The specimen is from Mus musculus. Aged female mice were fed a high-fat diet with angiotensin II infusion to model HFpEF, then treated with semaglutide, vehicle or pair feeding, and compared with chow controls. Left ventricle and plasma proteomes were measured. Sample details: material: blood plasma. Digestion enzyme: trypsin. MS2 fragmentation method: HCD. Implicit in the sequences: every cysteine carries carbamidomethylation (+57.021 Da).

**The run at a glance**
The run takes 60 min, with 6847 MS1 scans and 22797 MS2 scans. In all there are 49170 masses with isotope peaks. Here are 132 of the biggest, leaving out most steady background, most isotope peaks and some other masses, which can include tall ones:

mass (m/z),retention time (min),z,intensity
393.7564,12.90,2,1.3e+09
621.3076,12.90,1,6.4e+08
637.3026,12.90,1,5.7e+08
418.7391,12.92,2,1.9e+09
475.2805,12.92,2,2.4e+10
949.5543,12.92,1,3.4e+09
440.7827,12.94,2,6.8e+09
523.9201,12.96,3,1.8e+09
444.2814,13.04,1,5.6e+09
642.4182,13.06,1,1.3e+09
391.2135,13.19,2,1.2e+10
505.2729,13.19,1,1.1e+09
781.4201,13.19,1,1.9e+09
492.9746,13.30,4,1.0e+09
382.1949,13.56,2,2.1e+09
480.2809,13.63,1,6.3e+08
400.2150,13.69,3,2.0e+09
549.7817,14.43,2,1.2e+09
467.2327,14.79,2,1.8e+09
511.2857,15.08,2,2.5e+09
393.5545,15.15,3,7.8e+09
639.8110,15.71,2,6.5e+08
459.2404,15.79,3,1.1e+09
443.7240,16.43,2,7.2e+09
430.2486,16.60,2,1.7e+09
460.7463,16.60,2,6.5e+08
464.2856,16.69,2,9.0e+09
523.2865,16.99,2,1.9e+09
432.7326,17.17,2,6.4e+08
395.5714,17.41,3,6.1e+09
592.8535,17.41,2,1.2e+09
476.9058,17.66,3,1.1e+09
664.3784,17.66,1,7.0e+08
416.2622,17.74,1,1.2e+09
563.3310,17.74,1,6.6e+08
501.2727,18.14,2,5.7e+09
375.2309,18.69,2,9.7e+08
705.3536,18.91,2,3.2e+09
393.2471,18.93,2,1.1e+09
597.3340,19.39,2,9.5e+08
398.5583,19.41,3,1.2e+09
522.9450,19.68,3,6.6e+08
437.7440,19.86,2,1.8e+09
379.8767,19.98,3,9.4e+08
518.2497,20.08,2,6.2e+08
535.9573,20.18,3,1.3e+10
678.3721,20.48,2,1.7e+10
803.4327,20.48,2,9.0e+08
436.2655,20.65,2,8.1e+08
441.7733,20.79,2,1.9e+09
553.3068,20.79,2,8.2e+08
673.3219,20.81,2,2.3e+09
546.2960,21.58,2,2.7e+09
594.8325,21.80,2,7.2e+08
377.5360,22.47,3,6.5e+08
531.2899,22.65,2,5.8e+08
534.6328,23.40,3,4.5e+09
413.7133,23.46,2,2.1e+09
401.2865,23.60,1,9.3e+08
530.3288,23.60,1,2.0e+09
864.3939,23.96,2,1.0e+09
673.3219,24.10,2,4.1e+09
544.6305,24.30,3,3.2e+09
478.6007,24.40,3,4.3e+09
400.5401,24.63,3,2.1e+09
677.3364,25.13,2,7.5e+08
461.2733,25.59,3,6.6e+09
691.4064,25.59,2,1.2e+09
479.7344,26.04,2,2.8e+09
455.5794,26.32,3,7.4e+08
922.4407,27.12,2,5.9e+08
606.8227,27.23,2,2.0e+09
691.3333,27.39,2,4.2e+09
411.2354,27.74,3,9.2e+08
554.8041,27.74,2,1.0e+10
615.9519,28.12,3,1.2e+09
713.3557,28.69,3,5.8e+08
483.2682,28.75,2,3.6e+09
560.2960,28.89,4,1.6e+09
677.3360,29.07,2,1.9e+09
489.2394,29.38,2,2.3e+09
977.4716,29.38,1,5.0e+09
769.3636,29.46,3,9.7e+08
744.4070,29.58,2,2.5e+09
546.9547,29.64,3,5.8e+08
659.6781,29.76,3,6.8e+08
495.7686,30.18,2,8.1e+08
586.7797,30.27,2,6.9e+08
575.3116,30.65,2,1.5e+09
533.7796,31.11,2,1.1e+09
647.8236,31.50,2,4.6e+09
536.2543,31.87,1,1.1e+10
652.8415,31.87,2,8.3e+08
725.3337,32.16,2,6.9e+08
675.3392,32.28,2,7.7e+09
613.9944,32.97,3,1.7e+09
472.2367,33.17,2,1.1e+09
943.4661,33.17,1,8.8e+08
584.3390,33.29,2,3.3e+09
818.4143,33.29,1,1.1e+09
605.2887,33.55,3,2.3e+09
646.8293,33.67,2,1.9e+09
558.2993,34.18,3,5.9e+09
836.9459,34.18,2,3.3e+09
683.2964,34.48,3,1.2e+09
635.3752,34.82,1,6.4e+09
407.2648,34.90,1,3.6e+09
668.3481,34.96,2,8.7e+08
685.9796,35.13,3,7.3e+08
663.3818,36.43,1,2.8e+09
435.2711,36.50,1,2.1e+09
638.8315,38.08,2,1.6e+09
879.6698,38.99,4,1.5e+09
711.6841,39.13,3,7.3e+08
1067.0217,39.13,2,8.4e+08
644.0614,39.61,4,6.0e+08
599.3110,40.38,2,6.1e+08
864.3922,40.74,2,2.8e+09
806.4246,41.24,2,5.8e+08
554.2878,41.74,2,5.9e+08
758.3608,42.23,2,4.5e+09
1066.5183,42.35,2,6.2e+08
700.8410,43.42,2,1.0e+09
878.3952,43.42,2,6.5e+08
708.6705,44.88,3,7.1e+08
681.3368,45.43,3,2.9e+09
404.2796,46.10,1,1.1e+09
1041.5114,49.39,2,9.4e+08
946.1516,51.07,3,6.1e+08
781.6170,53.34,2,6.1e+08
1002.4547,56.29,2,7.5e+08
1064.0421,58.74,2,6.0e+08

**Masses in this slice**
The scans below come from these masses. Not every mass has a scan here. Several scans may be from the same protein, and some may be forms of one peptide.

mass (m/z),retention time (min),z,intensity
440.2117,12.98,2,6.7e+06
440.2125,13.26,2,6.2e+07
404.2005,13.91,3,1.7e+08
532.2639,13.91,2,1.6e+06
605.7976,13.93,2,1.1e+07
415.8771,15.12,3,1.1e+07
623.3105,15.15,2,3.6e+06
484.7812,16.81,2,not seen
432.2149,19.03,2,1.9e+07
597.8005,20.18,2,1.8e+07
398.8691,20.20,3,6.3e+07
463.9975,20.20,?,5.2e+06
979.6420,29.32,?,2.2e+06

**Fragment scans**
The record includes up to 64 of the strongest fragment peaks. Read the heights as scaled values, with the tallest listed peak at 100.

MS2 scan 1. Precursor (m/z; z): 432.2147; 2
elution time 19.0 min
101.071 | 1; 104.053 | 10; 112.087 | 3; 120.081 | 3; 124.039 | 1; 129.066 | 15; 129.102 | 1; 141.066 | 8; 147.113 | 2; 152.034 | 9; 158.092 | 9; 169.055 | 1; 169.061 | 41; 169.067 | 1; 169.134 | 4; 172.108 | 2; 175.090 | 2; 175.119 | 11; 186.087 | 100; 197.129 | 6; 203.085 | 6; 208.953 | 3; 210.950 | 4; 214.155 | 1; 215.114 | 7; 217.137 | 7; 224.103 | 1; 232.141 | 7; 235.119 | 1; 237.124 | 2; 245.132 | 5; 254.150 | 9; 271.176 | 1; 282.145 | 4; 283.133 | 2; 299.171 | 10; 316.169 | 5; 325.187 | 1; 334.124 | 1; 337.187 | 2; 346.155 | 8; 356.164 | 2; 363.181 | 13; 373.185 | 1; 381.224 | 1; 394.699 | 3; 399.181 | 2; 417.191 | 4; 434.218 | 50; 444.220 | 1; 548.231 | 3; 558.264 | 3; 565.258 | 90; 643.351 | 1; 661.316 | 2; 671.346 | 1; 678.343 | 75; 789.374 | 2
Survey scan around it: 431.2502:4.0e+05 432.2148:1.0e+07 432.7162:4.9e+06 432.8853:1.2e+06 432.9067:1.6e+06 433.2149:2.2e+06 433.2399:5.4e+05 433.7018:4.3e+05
Peak labels:
y1+: 175.119
y2+: 232.141
y3+: 363.181
y4+: 434.218
y5+: 565.258
y5++: 283.133
y6+: 678.343
b2+: 186.087
b3+: 299.171
y2-NH3+: 215.114
y3-NH3+: 346.155
y4-NH3+: 417.191
y5-NH3+: 548.231
y6-NH3+: 661.316
y7-NH3+: 789.374
b2-NH3+: 169.061
b3-NH3+: 282.145
a2+: 158.092
a3+: 271.176
MA-CO internal: 175.090
MA internal: 203.085
IM-CO internal: 217.137
IM internal: 245.132
IMA internal: 316.169
MAM internal: 334.124
immonium Q: 101.071
immonium M: 104.053
immonium R-NH3: 112.087
Hits:
1) GQIMAMGR 99%
From: Complement C4-B (C4b, P01029)

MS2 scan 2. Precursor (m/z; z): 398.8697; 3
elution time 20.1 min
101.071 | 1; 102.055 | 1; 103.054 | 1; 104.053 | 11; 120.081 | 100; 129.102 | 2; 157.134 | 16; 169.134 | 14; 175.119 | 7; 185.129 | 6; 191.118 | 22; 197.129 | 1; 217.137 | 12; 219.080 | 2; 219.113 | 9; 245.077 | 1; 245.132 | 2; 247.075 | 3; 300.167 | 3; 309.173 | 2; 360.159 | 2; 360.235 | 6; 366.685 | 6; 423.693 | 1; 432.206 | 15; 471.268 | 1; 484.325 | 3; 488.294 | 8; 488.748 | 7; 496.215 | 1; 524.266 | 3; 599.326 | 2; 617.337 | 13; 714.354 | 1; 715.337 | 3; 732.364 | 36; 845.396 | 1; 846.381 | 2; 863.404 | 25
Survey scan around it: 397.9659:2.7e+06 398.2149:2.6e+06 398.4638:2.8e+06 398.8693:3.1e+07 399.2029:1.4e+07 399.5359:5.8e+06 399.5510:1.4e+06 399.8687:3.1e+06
Peak labels:
y1+: 175.119
y3+: 360.235
y4+: 488.294
y5+: 617.337
y5++: 309.173
y6+: 732.364
y6++: 366.685
y7+: 863.404
y7++: 432.206
y8++: 488.748
y9++: 524.266
b2+: 219.113
y4-NH3+: 471.268
y5-H2O+: 599.326
y5-H2O++: 300.167
y6-H2O+: 714.354
y6-NH3+: 715.337
y7-H2O+: 845.396
y7-NH3+: 846.381
y7-NH3++: 423.693
a2+: 191.118
AL-CO internal: 157.134
AL internal: 185.129
LM-CO internal: 217.137
MD-CO internal: 219.080
DE internal: 245.077
LM internal: 245.132
MD internal: 247.075
LMD internal: 360.159
immonium Q: 101.071
immonium E: 102.055
immonium M: 104.053
immonium F: 120.081
Hits:
1) FALMDEQGKR 99%
From: Complement C4-B (C4b, P01029) (or a close relative)

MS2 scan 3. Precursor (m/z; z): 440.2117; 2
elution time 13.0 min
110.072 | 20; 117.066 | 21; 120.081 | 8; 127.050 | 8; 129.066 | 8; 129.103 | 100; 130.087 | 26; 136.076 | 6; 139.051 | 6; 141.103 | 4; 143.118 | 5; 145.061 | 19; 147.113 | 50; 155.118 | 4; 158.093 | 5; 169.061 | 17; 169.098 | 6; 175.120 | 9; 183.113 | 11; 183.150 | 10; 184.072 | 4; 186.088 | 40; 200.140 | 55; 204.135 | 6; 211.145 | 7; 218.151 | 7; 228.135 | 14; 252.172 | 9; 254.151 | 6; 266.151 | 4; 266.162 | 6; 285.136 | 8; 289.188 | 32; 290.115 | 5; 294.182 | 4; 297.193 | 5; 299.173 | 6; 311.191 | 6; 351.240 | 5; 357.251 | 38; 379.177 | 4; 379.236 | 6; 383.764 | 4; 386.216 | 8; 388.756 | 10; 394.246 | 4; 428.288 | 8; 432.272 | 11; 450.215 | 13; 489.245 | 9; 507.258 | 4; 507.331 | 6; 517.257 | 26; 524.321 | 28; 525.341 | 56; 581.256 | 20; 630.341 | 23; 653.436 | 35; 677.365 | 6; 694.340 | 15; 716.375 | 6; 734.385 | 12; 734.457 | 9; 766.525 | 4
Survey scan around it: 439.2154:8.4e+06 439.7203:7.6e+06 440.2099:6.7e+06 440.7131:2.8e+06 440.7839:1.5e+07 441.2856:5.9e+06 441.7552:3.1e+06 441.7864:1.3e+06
Against scan 1, the neutral mass is about 15.99 Da heavier. The peaks in common include that scan's b2+, b3+ and y1+. Moved by the same mass: that scan's y3+ to 379.177, y4+ to 450.215, y5+ to 581.256, y6+ to 694.340.
Peak labels:
y1+: 175.120
y3+: 379.177
y4+: 450.215
y5+: 581.256
y6+: 694.340
b2+: 186.088
b3+: 299.173
y4-CH4SO+: 386.216
y5-CH4SO+: 517.257
y6-CH4SO+: 630.341
b2-NH3+: 169.061
a2+: 158.093
Hits:
1) GQIMAM[+15.9949]GR 90%
From: Complement C4-B (C4b, P01029)
Probable second peptide in the scan: NLKPAPIK (2+, m/z 440.78): y1+ 147.113, b2+ 228.135, y3+ 357.251, y4+ 428.288, b5+ 524.321, y5+ 525.341, y6+ 653.436, b7+ 734.457, y7+ 766.525

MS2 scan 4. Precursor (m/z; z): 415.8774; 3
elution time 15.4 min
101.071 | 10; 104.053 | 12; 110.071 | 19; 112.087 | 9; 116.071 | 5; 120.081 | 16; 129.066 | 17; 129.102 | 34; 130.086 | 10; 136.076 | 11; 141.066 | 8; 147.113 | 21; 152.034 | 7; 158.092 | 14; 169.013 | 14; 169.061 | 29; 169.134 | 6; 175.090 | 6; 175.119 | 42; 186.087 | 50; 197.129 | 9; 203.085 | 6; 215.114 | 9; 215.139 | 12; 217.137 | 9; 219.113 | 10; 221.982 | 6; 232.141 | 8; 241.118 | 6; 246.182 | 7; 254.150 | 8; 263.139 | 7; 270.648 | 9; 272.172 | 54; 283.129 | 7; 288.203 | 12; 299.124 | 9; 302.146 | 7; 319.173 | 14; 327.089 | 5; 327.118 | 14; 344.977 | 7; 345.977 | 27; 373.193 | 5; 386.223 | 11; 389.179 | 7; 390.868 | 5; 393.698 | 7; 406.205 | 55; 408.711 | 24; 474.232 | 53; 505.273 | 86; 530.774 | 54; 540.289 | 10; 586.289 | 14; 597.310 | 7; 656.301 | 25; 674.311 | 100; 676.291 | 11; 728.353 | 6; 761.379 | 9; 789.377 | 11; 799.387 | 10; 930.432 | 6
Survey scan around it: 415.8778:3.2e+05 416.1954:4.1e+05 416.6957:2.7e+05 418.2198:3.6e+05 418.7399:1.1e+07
Relative to scan 1, this peptide measures about 382.20 Da heavier. The peaks in common include that scan's b2+ and y1+. Moved by the same mass, divided by the ion's charge: that scan's y5++ to 474.232 (y8++ here).
Peak labels:
y1+: 175.119
y2+: 272.172
y6++: 373.193
y7++: 408.711
y8++: 474.232
y9++: 530.774
b2+: 186.087
y4-NH3+: 540.289
y4-NH3++: 270.648
y5-NH3+: 597.310
y6-NH3+: 728.353
y7-NH3+: 799.387
y8-NH3+: 930.432
y10-NH3++: 586.289
b2-NH3+: 169.061
a2+: 158.092
immonium Q: 101.071
immonium M: 104.053
immonium R-NH3: 112.087
Hits:
1) GQIMAMGREPR 99%
From: Complement C4-B (C4b, P01029)

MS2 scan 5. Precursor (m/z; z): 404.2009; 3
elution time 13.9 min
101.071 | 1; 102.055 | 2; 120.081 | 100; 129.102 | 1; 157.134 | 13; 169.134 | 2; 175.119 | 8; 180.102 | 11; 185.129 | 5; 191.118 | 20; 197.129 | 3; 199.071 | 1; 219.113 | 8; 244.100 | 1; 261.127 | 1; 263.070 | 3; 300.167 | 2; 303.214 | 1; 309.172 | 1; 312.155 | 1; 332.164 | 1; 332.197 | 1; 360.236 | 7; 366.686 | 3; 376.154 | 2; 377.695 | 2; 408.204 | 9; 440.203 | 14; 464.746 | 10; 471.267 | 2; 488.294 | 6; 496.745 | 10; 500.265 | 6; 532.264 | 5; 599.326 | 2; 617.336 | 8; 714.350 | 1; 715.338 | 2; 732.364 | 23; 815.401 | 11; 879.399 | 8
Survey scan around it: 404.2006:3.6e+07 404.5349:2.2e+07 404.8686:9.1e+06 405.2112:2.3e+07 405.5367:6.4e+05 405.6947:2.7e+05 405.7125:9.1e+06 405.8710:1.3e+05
Against scan 2, this peptide measures about 15.99 Da heavier. Shared peaks include scan 2's b2+, y1+, y3+, y4+, y5+, y5++, y6+ and y6++. Shifted by that mass, divided by the ion's charge: that scan's y7+ to 879.399, y7++ to 440.203, y8++ to 496.745, y9++ to 532.264.
Peak labels:
y1+: 175.119
y2+: 303.214
y3+: 360.236
y4+: 488.294
y5+: 617.336
y5++: 309.172
y6+: 732.364
y6++: 366.686
y7+: 879.399
y7++: 440.203
y8++: 496.745
y9++: 532.264
b2+: 219.113
b3+: 332.197
y4-NH3+: 471.267
y5-H2O+: 599.326
y5-H2O++: 300.167
y6-H2O+: 714.350
y6-NH3+: 715.338
y7-CH4SO+: 815.401
y7-CH4SO++: 408.204
y8-CH4SO++: 464.746
y9-CH4SO++: 500.265
a2+: 191.118
AL-CO internal: 157.134
AL internal: 185.129
LM[+15.9949] internal: 261.127
M[+15.9949]D internal: 263.070
ALM[+15.9949] internal: 332.164
LM[+15.9949]D internal: 376.154
immonium Q: 101.071
immonium E: 102.055
immonium F: 120.081
Hits:
1) FALM[+15.9949]DEQGKR 99%
From: Complement C4-B (C4b, P01029) (or a close relative)

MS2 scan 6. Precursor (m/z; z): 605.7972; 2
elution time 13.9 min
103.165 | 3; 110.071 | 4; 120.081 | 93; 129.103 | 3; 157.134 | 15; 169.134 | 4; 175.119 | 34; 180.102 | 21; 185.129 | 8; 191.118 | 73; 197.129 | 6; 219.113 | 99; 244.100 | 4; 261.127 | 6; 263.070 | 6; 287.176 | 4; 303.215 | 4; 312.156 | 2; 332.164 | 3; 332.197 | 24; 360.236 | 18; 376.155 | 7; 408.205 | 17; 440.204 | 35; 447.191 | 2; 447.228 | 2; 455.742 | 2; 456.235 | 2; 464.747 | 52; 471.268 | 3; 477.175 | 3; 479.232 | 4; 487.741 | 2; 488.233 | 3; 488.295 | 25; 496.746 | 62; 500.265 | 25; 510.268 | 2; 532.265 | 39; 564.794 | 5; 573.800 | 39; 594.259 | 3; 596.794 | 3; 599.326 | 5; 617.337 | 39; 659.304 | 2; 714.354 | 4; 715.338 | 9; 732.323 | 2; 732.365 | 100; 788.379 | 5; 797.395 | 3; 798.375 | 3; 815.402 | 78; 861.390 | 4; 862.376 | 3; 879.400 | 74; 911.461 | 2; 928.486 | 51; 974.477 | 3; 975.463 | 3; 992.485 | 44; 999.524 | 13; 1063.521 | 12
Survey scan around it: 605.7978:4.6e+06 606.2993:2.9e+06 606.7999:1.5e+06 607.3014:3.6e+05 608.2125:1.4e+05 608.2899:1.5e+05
Same neutral mass as scan 5, in a different charge state and at about the same time. The peaks in common include that scan's y3+, y4+, y5+, y6+, y7+, y7++, y8++ and y9++.
Peak labels:
y1+: 175.119
y2+: 303.215
y3+: 360.236
y4+: 488.295
y5+: 617.337
y6+: 732.365
y7+: 879.400
y7++: 440.204
y8+: 992.485
y8++: 496.746
y9+: 1063.521
y9++: 532.265
b2+: 219.113
b3+: 332.197
b4+: 479.232
b5+: 594.259
y4-NH3+: 471.268
y5-H2O+: 599.326
y6-H2O+: 714.354
y6-NH3+: 715.338
y7-CH4SO+: 815.402
y7-H2O+: 861.390
y7-NH3+: 862.376
y7-CH4SO++: 408.205
y8-CH4SO+: 928.486
y8-H2O+: 974.477
y8-NH3+: 975.463
y8-CH4SO++: 464.747
y8-H2O++: 487.741
y8-NH3++: 488.233
y9-CH4SO+: 999.524
y9-CH4SO++: 500.265
b6-CH4SO+: 659.304
a2+: 191.118
parent-CH4SO++: 573.800
parent-H2O++: 596.794
AL-CO internal: 157.134
AL internal: 185.129
LM[+15.9949] internal: 261.127
M[+15.9949]D internal: 263.070
ALM[+15.9949] internal: 332.164
LM[+15.9949]D internal: 376.155
ALM[+15.9949]D internal: 447.191
immonium F: 120.081
Hits:
1) FALM[+15.9949]DEQGKR 99%
From: Complement C4-B (C4b, P01029) (or a close relative)

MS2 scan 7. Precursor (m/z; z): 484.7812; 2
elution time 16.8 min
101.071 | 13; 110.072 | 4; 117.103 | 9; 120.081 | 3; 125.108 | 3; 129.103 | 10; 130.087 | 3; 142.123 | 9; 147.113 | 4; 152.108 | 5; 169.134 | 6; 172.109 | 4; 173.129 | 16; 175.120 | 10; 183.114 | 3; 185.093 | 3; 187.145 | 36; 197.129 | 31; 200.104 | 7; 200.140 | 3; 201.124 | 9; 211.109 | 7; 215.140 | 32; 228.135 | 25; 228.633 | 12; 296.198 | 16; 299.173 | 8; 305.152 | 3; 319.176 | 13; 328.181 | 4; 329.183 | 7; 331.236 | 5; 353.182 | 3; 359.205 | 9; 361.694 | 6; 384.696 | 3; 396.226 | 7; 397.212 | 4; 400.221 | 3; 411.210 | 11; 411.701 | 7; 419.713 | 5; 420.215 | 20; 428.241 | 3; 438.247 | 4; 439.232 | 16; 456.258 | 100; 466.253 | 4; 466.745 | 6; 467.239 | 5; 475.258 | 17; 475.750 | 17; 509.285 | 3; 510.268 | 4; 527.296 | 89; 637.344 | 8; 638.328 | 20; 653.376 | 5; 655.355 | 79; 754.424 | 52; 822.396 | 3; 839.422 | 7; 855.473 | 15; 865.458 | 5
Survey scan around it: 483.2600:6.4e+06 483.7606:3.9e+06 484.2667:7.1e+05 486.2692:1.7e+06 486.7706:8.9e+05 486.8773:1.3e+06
Peak labels:
y1+: 175.120
y3+: 359.205
y4+: 456.258
y4++: 228.633
y5+: 527.296
y6+: 655.355
y6++: 328.181
y7+: 754.424
y8+: 855.473
y8++: 428.241
b2+: 215.140
y4-H2O+: 438.247
y4-NH3+: 439.232
y5-H2O+: 509.285
y5-NH3+: 510.268
y6-H2O+: 637.344
y6-NH3+: 638.328
y6-H2O++: 319.176
b2-H2O+: 197.129
b3-H2O+: 296.198
a2+: 187.145
QA-CO internal: 172.109
TV-CO internal: 173.129
TV-H2O internal: 183.114
PS internal: 185.093
QA internal: 200.104
VQ-CO internal: 200.140
TV internal: 201.124
VQ internal: 228.135
VQA internal: 299.173
TVQ internal: 329.183
APPS internal: 353.182
VQAP internal: 396.226
TVQA internal: 400.221
immonium Q: 101.071
Hits:
1) LTVQAPPSR 99%
From: Complement C4-B (C4b, P01029)

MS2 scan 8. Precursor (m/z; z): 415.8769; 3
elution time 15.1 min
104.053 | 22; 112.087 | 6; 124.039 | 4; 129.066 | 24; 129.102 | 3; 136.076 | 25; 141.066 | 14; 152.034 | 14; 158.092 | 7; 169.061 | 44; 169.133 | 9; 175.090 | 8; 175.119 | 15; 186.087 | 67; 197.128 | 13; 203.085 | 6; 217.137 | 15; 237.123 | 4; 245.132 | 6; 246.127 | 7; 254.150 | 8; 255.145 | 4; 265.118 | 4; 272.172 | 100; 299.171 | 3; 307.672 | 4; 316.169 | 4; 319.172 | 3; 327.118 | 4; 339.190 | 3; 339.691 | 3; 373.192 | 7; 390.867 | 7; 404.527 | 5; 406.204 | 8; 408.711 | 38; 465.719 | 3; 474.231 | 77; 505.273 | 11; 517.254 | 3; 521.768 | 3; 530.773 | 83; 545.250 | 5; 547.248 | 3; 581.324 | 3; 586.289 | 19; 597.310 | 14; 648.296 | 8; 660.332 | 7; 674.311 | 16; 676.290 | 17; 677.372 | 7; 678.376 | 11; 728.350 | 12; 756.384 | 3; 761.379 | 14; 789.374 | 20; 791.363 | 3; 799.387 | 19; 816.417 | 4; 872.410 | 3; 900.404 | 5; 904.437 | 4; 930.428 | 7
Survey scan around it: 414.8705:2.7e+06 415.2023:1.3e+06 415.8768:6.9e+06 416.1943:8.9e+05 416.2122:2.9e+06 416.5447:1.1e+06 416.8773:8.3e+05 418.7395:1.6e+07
Same precursor as scan 4 and at about the same time. The peaks in common include that scan's b2+, y1+, y2+, y6++, y7++, y8++ and y9++.
Peak labels:
y1+: 175.119
y2+: 272.172
y5++: 307.672
y6++: 373.192
y7+: 816.417
y7++: 408.711
y8++: 474.231
y9++: 530.773
b2+: 186.087
b3+: 299.171
y2-NH3+: 255.145
y5-NH3+: 597.310
y6-NH3+: 728.350
y7-NH3+: 799.387
y8-NH3+: 930.428
y8-NH3++: 465.719
y9-H2O++: 521.768
y10-NH3++: 586.289
b2-NH3+: 169.061
a2+: 158.092
MA-CO internal: 175.090
MA internal: 203.085
IM-CO internal: 217.137
IM internal: 245.132
IMA internal: 316.169
immonium M: 104.053
immonium R-NH3: 112.087
Hits:
1) GQIMAMGREPR 99%
From: Complement C4-B (C4b, P01029)

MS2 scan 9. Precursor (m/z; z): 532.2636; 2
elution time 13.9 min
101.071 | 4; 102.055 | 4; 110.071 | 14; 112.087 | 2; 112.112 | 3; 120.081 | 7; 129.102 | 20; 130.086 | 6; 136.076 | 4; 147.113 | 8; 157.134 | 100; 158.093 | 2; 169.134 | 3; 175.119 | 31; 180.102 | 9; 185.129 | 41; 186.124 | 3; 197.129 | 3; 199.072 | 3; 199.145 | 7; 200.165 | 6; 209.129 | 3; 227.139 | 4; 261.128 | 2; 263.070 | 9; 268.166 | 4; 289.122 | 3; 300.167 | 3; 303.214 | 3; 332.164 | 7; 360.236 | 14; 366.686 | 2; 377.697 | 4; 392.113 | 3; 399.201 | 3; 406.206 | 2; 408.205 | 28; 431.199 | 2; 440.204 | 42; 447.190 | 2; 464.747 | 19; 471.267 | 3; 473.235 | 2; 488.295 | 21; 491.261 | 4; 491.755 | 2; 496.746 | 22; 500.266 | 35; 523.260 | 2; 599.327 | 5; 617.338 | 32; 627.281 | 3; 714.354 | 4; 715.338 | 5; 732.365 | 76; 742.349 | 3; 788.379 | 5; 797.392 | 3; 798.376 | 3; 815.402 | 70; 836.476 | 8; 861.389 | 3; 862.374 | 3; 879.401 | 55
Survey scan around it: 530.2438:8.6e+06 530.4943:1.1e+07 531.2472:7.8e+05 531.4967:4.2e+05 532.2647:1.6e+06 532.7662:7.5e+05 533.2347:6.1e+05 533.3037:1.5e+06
Compared with scan 6, the neutral mass is about 147.07 Da lighter. The two peak together, so the shorter may have broken off the longer in the ion source. Shared peaks include that scan's y2+, y3+, y4+, y5+, y6+, y7+, y7++ and y8++. Moved by the same mass: that scan's b3+ to 185.129 (b2+ here), b4+ to 332.164 (b3+ here), b5+ to 447.190 (b4+ here).
Peak labels:
y1+: 175.119
y2+: 303.214
y3+: 360.236
y4+: 488.295
y5+: 617.338
y6+: 732.365
y6++: 366.686
y7+: 879.401
y7++: 440.204
y8++: 496.746
b2+: 185.129
b3+: 332.164
b4+: 447.190
y1-NH3+: 158.093
y4-NH3+: 471.267
y5-H2O+: 599.327
y5-H2O++: 300.167
y6-H2O+: 714.354
y6-NH3+: 715.338
y7-CH4SO+: 815.402
y7-H2O+: 861.389
y7-NH3+: 862.374
y7-CH4SO++: 408.205
y7-H2O++: 431.199
y8-CH4SO++: 464.747
b3-CH4SO+: 268.166
a2+: 157.134
parent-CH4SO++: 500.266
parent-H2O++: 523.260
GK internal: 186.124
LM[+15.9949] internal: 261.128
M[+15.9949]D internal: 263.070
M[+15.9949]DE internal: 392.113
immonium Q: 101.071
immonium E: 102.055
immonium R-NH3: 112.087
Hits:
1) ALM[+15.9949]DEQGKR 99%
From: Complement C4-B (C4b, P01029) (or a close relative)

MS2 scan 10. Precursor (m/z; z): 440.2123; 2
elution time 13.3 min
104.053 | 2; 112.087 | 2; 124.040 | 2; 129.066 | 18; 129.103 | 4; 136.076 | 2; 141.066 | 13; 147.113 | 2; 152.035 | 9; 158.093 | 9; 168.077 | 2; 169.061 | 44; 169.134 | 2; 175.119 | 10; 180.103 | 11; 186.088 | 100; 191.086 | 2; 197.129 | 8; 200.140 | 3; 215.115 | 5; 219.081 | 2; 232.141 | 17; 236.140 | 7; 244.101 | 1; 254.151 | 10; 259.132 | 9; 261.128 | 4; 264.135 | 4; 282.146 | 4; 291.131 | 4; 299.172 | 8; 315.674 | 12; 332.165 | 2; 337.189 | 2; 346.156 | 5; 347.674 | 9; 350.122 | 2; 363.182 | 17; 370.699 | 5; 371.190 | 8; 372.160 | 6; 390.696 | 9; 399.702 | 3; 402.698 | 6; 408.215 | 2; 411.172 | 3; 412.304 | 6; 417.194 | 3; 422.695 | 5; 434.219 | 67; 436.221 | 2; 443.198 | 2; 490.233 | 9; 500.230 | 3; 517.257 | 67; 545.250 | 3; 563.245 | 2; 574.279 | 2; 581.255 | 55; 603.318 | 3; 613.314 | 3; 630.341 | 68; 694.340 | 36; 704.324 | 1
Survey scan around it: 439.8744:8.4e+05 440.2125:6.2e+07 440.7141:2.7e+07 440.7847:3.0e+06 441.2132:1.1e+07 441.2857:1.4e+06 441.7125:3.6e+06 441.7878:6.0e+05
Same precursor as scan 3 and at about the same time. A modification may sit on another residue here, which would move the fragments between the two sites. Shared peaks include that scan's b2+, b3+, y1+, y5+ and y6+.
Peak labels:
y1+: 175.119
y2+: 232.141
y3+: 363.182
y4+: 434.219
y5+: 581.255
y5++: 291.131
y6+: 694.340
y6++: 347.674
b2+: 186.088
b3+: 299.172
y2-NH3+: 215.115
y3-NH3+: 346.156
y4-NH3+: 417.194
y5-CH4SO+: 517.257
y5-CH4SO++: 259.132
y6-CH4SO+: 630.341
y6-CH4SO++: 315.674
b2-H2O+: 168.077
b2-NH3+: 169.061
b3-NH3+: 282.146
a2+: 158.093
parent-CH4SO++: 408.215
M[+15.9949]A-CO internal: 191.086
M[+15.9949]A internal: 219.081
IM[+15.9949] internal: 261.128
IM[+15.9949]A internal: 332.165
M[+15.9949]AM internal: 350.122
immonium M: 104.053
immonium R-NH3: 112.087
Hits:
1) GQIM[+15.9949]AMGR 99%
From: Complement C4-B (C4b, P01029)

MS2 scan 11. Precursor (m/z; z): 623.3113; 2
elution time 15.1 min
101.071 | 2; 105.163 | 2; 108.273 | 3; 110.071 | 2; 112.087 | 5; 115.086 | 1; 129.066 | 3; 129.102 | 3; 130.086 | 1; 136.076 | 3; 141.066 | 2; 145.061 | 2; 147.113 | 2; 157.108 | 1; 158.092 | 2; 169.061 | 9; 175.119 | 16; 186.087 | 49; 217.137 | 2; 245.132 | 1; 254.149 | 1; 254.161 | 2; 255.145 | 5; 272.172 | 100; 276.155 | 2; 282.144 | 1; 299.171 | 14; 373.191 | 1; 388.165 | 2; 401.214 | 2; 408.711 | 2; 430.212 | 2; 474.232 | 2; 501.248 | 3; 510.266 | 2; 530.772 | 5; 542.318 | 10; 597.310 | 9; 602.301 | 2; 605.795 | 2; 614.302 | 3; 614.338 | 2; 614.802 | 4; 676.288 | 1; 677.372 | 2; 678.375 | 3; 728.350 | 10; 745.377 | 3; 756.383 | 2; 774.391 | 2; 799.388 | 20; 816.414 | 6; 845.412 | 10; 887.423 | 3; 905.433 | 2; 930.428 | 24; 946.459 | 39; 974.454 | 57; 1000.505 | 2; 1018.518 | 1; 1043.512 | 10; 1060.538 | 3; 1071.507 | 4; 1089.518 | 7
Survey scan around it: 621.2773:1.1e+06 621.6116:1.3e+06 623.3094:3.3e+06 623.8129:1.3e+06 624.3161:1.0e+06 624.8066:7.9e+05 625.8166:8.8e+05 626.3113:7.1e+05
Same neutral mass as scan 8, at another charge and at about the same time. Shared peaks include scan 8's b3+, y1+, y2+, y6++, y7+, y7++, y8++ and y9++.
Peak labels:
y1+: 175.119
y2+: 272.172
y3+: 401.214
y5+: 614.338
y6+: 745.377
y6++: 373.191
y7+: 816.414
y7++: 408.711
y8++: 474.232
y9+: 1060.538
y9++: 530.772
b2+: 186.087
b3+: 299.171
b4+: 430.212
b5+: 501.248
b8+: 845.412
b9+: 974.454
b10+: 1071.507
y1-H2O+: 157.108
y2-H2O+: 254.161
y2-NH3+: 255.145
y5-NH3+: 597.310
y6-NH3+: 728.350
y7-NH3+: 799.388
y8-NH3+: 930.428
y9-NH3+: 1043.512
b2-NH3+: 169.061
b3-NH3+: 282.144
a2+: 158.092
a9+: 946.459
parent-H2O++: 614.302
parent-NH3++: 614.802
IM-CO internal: 217.137
IM internal: 245.132
immonium Q: 101.071
immonium R-NH3: 112.087
Hits:
1) GQIMAMGREPR 99%
From: Complement C4-B (C4b, P01029)

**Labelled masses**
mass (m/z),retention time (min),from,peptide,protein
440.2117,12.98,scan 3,GQIMAM[+15.9949]GR,C4b
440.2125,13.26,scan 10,GQIM[+15.9949]AMGR,C4b
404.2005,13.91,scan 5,FALM[+15.9949]DEQGKR,C4b (or a close relative)
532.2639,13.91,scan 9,ALM[+15.9949]DEQGKR,C4b (or a close relative)
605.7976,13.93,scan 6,FALM[+15.9949]DEQGKR,C4b (or a close relative)
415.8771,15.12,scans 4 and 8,GQIMAMGREPR,C4b
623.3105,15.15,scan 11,GQIMAMGREPR,C4b
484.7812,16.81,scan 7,LTVQAPPSR,C4b
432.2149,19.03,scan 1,GQIMAMGR,C4b
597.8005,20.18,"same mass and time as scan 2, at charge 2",FALMDEQGKR,C4b (or a close relative)
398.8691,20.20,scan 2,FALMDEQGKR,C4b (or a close relative)
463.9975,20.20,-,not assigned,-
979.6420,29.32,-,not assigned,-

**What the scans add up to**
- Scans 1, 2, 3, 4, 5, 6, 7, 8, 9, 10 and 11: 5 peptides of Complement C4-B (C4b, P01029). These scans cover residues 282-291, 457-465 and 511-521 of its 1738 residues. 2 of the peptides could also come from a close relative.